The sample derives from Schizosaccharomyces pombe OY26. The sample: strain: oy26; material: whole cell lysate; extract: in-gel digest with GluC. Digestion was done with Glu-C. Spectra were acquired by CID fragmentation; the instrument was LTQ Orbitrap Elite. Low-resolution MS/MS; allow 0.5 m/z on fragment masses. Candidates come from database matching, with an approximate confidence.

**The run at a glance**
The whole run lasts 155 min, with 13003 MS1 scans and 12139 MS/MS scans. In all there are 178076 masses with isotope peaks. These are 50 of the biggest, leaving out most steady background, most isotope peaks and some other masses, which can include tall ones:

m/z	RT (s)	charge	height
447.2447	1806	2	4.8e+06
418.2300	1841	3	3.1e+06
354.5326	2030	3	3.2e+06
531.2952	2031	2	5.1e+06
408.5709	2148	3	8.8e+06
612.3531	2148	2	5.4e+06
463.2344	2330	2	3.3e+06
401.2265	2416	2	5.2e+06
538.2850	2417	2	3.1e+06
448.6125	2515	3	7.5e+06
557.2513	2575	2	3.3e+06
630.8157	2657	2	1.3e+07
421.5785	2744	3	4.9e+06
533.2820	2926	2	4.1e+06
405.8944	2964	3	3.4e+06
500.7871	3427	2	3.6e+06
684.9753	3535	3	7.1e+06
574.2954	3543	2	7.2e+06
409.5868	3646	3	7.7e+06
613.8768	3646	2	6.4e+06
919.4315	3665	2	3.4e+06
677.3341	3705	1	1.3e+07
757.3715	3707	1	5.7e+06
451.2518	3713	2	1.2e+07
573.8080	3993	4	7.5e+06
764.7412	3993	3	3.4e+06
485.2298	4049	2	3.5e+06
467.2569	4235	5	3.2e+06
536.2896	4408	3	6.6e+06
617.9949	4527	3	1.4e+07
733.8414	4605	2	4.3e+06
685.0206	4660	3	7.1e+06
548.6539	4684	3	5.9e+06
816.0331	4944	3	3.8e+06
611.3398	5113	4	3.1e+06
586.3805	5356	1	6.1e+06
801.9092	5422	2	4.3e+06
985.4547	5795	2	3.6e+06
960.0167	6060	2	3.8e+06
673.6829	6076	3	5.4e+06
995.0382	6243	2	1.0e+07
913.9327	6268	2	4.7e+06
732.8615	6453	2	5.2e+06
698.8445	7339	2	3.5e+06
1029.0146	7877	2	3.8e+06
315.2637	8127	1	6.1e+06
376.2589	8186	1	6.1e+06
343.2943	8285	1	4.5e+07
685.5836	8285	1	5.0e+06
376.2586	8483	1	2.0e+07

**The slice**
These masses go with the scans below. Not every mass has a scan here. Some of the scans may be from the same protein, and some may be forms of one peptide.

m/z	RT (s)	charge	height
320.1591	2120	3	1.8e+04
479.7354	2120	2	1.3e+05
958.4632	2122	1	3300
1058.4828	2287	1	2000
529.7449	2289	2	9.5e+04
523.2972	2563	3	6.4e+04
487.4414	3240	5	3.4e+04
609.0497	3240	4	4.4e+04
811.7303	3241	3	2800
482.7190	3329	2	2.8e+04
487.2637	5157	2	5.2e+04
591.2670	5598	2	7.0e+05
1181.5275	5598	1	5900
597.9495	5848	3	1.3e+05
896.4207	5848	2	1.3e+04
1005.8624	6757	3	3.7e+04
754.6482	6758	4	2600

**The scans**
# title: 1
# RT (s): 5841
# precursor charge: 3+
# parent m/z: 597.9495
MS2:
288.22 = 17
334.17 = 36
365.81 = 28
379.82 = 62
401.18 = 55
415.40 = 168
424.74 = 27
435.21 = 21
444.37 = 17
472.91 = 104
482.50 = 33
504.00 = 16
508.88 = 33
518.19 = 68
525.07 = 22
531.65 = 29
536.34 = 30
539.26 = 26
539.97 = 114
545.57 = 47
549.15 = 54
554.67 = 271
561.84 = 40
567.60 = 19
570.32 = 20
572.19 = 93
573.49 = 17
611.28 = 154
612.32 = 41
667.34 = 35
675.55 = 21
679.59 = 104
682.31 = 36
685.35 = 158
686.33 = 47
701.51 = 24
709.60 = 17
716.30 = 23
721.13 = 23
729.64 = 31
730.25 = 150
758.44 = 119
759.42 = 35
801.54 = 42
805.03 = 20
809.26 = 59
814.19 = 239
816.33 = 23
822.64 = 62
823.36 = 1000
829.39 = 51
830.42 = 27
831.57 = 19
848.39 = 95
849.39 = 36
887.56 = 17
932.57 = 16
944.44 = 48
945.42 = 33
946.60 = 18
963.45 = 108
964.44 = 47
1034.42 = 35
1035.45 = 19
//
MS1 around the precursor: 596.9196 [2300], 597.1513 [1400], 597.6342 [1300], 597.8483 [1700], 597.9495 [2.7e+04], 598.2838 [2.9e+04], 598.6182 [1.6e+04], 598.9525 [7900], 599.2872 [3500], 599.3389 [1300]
ID: LRDPEFADYLHTWE
Certainty: confident
What each peak is:
- b13++, 823.36
- b13-H2O++ or b13-NH3++, 814.19
- b7++, 415.40
- y5, 685.35
- b5, 611.28
- b6, 758.44
- y7, 963.45
- b11++, 679.59
- b8++, 472.91
- y6, 848.39
- y4, 572.19
- b7, 829.39
- b8, 944.44
- y7 isotope, 964.44
- y5 isotope, 686.33
- b5 isotope, 612.32
- y6 isotope, 849.39
- y2, 334.17
- b6 isotope, 759.42
- y8, 1034.42
- y5-H2O, 667.34
- y6++, 424.74
- y3, 435.21
- y8 isotope, 1035.45

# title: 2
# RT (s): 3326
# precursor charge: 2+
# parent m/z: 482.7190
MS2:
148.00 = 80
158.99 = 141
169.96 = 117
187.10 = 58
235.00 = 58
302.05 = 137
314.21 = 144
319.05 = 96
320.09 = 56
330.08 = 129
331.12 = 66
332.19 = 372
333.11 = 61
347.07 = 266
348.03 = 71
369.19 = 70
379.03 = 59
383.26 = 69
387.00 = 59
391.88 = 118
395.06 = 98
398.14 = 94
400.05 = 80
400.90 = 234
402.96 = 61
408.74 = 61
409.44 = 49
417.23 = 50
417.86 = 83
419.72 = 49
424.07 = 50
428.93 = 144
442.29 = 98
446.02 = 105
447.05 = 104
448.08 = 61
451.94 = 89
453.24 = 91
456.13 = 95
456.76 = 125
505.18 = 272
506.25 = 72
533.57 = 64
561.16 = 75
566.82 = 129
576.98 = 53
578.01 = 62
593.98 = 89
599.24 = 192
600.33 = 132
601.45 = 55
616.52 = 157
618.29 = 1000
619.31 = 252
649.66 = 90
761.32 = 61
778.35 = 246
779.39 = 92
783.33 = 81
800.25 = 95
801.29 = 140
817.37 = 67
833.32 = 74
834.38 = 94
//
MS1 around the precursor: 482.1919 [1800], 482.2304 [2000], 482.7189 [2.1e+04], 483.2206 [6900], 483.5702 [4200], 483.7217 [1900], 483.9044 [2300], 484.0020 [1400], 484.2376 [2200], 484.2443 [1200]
ID: WC[Carbamidomethyl]IRGGSE
Certainty: confident
What each peak is:
- y6, 618.29
- y5, 505.18
- b2, 347.07
- y6 isotope, 619.31
- y7, 778.35
- b4-NH3, 599.24
- a2, 319.05
- b7-NH3, 800.25
- y7 isotope, 779.39
- y1, 148.00
- y5 isotope, 506.25
- b7, 817.37
- y7-NH3, 761.32
- y2, 235.00

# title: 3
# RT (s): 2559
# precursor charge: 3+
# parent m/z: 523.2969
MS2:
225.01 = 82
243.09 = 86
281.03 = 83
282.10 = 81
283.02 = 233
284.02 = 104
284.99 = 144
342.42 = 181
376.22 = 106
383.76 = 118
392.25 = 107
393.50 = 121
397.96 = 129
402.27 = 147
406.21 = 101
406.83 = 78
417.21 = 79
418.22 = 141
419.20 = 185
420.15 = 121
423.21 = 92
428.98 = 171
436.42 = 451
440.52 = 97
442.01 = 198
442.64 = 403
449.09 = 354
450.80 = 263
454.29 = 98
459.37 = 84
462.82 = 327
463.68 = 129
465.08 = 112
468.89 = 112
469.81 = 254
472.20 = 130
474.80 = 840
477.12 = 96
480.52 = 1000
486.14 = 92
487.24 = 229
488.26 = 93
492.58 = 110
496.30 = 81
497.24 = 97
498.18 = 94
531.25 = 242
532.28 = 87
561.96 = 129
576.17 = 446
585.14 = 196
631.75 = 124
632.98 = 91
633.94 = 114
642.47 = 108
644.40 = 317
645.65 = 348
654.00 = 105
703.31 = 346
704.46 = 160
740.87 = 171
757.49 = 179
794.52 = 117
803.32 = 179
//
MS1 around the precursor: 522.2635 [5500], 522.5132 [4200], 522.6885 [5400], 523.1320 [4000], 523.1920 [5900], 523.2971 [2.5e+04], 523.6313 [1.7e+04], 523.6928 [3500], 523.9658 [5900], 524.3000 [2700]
ID: AGRNRAGQLILRNE
Certainty: confident
What each peak is:
- b12+++, 436.42
- b11++, 576.17
- b9++, 462.82
- y5, 644.40
- y4, 531.25
- b7++, 342.42
- y6, 757.49
- y3, 418.22
- y11++, 642.47
- b12++, 654.00
- b8++, 406.21
- y4 isotope, 532.28

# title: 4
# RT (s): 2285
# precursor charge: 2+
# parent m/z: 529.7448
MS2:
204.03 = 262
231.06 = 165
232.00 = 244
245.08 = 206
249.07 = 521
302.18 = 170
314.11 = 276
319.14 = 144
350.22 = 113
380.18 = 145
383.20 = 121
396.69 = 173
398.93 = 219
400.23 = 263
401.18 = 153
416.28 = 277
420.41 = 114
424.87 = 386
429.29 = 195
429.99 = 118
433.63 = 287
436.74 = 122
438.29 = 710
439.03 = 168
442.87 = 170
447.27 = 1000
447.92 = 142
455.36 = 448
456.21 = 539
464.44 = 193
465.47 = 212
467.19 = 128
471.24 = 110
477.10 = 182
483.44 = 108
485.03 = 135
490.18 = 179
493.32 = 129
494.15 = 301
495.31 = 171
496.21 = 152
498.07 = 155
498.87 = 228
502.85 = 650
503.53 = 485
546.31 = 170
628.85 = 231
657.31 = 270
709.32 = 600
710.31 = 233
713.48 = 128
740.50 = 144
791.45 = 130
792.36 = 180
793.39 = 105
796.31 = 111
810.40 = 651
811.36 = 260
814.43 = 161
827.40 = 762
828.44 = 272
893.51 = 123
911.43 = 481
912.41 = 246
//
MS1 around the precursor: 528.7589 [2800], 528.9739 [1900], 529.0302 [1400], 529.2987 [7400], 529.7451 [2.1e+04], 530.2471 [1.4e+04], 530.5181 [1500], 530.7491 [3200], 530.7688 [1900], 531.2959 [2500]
ID: C[Carbamidomethyl]ASKVYTTE
Certainty: confident
What each peak is:
- b4, 447.27
- y7, 827.40
- b7, 810.40
- b6, 709.32
- b8++, 456.21
- y2, 249.07
- b8, 911.43
- y7 isotope, 828.44
- a2, 204.03
- b7 isotope, 811.36
- b8 isotope, 912.41
- b2, 232.00
- b6 isotope, 710.31
- b7-H2O, 792.36
- b5, 546.31
- y2-H2O, 231.06
- b3, 319.14
- y6, 740.50
- y3, 350.22

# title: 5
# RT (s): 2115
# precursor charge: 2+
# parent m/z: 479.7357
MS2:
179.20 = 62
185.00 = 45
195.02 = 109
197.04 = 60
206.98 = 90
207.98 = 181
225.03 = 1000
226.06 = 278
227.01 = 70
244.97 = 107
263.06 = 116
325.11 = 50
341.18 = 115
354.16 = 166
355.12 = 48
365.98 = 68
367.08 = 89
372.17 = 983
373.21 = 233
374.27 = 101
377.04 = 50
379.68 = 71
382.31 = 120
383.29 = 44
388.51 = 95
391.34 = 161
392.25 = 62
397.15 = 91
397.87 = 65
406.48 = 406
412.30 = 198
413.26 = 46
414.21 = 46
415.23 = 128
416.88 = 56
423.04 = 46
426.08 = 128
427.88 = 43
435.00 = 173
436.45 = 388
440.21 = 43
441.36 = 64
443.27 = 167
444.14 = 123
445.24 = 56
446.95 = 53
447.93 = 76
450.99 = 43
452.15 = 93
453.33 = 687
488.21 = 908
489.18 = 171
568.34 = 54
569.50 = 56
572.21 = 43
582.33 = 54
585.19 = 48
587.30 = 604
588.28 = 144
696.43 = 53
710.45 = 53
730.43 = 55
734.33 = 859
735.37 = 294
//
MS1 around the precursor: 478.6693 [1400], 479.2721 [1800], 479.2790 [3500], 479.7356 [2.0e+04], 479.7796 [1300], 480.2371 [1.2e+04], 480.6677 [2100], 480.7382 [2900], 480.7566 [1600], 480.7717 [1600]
ID: SHFVPKDE
Certainty: confident
What each peak is:
- b2, 225.03
- b3, 372.17
- y4, 488.21
- y6, 734.33
- y5, 587.30
- y7++, 436.45
- y6 isotope, 735.37
- b3 isotope, 373.21
- y4 isotope, 489.18
- b3-H2O, 354.16
- y5 isotope, 588.28
- y2, 263.06
- b2-H2O, 206.98
- a2, 197.04
- b5, 568.34
- b6, 696.43

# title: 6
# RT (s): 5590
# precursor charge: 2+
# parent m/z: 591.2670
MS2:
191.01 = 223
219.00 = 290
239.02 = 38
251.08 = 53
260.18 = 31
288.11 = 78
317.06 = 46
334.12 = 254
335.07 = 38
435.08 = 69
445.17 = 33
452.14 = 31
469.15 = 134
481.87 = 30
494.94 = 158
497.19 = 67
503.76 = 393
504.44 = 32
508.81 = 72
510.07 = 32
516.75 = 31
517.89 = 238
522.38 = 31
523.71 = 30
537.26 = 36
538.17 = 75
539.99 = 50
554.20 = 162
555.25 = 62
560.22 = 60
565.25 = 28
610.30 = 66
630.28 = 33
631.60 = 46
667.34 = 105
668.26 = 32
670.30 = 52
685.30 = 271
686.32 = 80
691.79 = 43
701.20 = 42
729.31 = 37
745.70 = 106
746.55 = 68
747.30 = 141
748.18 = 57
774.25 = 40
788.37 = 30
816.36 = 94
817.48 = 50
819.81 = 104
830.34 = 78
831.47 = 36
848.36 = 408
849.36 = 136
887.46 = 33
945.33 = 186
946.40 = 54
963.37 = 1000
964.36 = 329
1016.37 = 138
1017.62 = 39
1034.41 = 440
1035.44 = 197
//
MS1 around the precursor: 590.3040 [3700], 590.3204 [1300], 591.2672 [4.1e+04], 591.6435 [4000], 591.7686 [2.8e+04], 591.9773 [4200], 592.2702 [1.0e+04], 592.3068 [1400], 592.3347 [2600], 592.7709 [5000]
Compared with scan 1, the neutral mass is about 610.31 Da lighter. Shared peaks include scan 1's y3, y5, y6, y7 and y8. Moved by the same mass: scan 1's b7 to 219.00 (b2 here).
ID: FADYLHTWE
Certainty: confident
What each peak is:
- y7, 963.37
- y8, 1034.41
- y6, 848.36
- y7 isotope, 964.36
- b2, 219.00
- y5, 685.30
- y2 or b3, 334.12
- y8++ or b8++, 517.89
- a2, 191.01
- y8 isotope, 1035.44
- y7-H2O, 945.33
- y4-H2O, 554.20
- b6, 747.30
- y8-H2O or b8-H2O, 1016.37
- y6 isotope, 849.36
- a4, 469.15
- y5-H2O, 667.34
- y5 isotope, 686.32
- y3, 435.08
- b4, 497.19
- b5, 610.30
- y4-H2O isotope, 555.25
- b6 isotope, 748.18
- y7-H2O isotope, 946.40
- b6-H2O, 729.31
- y5-H2O isotope, 668.26

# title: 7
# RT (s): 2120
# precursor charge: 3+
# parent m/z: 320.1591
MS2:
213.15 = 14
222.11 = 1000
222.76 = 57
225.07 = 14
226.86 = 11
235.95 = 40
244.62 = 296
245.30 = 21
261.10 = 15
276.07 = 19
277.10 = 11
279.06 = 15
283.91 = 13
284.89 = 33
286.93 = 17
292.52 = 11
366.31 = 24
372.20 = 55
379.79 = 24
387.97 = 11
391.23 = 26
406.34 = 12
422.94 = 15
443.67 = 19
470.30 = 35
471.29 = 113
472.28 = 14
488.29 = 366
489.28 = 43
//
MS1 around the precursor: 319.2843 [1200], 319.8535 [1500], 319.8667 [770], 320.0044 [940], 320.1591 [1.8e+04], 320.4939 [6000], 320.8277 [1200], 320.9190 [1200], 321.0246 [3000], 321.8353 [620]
ID: SHFVPKDE
Certainty: confident
What each peak is:
- y4, 488.29
- y4++, 244.62
- b4, 471.29
- b3, 372.20
- y4 isotope, 489.28
- y4-H2O, 470.30
- y3, 391.23
- b4 isotope, 472.28

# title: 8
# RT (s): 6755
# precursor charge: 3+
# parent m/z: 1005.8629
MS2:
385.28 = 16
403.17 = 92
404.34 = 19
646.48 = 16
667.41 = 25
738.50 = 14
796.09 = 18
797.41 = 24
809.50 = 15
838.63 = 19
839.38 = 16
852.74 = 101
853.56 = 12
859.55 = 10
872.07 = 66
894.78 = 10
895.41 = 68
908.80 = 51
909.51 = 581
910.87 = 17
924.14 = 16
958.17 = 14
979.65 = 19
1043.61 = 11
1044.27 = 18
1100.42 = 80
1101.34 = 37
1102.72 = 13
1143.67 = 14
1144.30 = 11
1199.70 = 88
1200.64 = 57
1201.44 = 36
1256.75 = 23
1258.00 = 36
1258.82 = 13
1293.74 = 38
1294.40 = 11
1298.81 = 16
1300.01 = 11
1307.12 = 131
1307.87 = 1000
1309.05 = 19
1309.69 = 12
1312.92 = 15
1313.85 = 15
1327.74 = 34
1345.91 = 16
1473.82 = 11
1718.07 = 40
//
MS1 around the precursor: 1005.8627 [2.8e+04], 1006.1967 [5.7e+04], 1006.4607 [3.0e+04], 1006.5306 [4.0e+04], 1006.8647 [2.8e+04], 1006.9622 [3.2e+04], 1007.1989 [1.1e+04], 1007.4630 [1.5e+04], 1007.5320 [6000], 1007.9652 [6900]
ID: SARVNYPSFRIPMAIIPATISNNVPGTE
Certainty: probable
What each peak is:
- b24++, 1307.12
- b15++, 852.74
- y4, 403.17
- y12, 1199.70
- b20++, 1100.42
- b24+++, 872.07
- b23++, 1258.00
- y4 isotope, 404.34

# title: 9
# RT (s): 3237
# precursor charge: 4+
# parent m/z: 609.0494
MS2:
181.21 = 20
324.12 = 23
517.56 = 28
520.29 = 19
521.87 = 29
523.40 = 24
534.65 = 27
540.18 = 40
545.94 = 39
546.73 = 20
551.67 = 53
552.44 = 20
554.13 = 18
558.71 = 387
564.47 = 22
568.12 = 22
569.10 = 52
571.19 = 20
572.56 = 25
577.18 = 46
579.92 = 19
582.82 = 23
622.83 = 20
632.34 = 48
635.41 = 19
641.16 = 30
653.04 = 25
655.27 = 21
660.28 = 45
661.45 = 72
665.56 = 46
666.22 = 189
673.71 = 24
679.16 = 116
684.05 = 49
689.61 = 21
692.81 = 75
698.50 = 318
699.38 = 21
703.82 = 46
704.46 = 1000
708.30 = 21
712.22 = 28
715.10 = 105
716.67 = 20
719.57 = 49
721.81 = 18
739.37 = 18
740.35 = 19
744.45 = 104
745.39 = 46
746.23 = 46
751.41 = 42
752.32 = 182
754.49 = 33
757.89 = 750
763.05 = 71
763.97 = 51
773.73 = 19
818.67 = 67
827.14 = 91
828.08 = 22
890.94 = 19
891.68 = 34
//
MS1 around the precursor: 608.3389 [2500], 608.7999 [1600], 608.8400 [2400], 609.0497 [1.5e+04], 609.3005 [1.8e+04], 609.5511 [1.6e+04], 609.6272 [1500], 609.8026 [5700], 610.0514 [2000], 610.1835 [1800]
ID: YC[Carbamidomethyl]DTIKQSASASRRRVFVC[Carbamidomethyl]E
Certainty: probable
What each peak is:
- y18+++, 704.46
- y14++, 827.14
- y12++, 719.57
- y11++, 684.05
- b4, 540.18
- b2, 324.12

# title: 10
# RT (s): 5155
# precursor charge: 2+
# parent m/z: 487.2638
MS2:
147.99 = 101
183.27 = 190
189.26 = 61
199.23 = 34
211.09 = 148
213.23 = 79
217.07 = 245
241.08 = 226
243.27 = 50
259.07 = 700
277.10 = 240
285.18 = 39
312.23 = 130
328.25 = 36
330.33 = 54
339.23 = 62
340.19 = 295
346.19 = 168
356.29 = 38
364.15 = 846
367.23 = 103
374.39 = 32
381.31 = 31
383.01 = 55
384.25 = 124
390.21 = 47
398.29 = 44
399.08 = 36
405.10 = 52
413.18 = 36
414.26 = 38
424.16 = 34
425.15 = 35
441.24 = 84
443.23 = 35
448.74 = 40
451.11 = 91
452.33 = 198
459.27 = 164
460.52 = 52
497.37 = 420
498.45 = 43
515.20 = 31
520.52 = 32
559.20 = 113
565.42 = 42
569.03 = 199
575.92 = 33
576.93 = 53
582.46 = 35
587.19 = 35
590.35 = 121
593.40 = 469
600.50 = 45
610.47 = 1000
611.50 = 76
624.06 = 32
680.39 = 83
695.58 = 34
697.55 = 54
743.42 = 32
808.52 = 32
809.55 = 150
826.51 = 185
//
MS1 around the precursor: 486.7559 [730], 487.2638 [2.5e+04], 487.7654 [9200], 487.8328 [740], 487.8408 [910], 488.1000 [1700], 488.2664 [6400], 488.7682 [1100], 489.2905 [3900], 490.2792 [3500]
ID: VIGNIISEE
Certainty: confident
What each peak is:
- b6, 610.47
- y3, 364.15
- y2-H2O, 259.07
- b6-NH3, 593.40
- b5, 497.37
- y2, 277.10
- b8, 826.51
- y3-H2O, 346.19
- y4-H2O, 459.27
- b8-NH3, 809.55
- b4, 384.25
- y5, 590.35
- b4-NH3, 367.23
- y1, 147.99
- b7-NH3, 680.39
- b2, 213.23
- b6 isotope, 611.50
- b7, 697.55
- b5 isotope, 498.45
- a4, 356.29
- a6, 582.46
- y7-H2O, 743.42
- b8-H2O, 808.52

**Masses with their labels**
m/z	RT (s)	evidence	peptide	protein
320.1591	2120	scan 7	SHFVPKDE	pfk1
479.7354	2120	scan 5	SHFVPKDE	pfk1
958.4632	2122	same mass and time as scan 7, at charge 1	SHFVPKDE	pfk1
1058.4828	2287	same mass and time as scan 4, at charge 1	C[Carbamidomethyl]ASKVYTTE	pfk1
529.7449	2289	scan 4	C[Carbamidomethyl]ASKVYTTE	pfk1
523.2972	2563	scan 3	AGRNRAGQLILRNE	pfk1
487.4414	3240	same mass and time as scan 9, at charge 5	YC[Carbamidomethyl]DTIKQSASASRRRVFVC[Carbamidomethyl]E	pfk1
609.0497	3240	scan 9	YC[Carbamidomethyl]DTIKQSASASRRRVFVC[Carbamidomethyl]E	pfk1
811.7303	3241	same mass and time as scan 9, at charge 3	YC[Carbamidomethyl]DTIKQSASASRRRVFVC[Carbamidomethyl]E	pfk1
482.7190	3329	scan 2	WC[Carbamidomethyl]IRGGSE	pfk1
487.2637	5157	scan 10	VIGNIISEE	pfk1
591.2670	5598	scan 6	FADYLHTWE	pfk1
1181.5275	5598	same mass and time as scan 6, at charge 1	FADYLHTWE	pfk1
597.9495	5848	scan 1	LRDPEFADYLHTWE	pfk1
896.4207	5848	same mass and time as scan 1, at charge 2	LRDPEFADYLHTWE	pfk1
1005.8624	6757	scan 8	SARVNYPSFRIPMAIIPATISNNVPGTE	pfk1
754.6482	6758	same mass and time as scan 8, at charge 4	SARVNYPSFRIPMAIIPATISNNVPGTE	pfk1

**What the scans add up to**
- Scans 1, 2, 3, 4, 5, 6, 7, 8, 9 and 10: 9 peptides of ATP-dependent 6-phosphofructokinase (pfk1, O42938). These scans cover residues 553-566, 575-582, 643-650, 694-721, 736-755 and 804-835 of its 942 residues.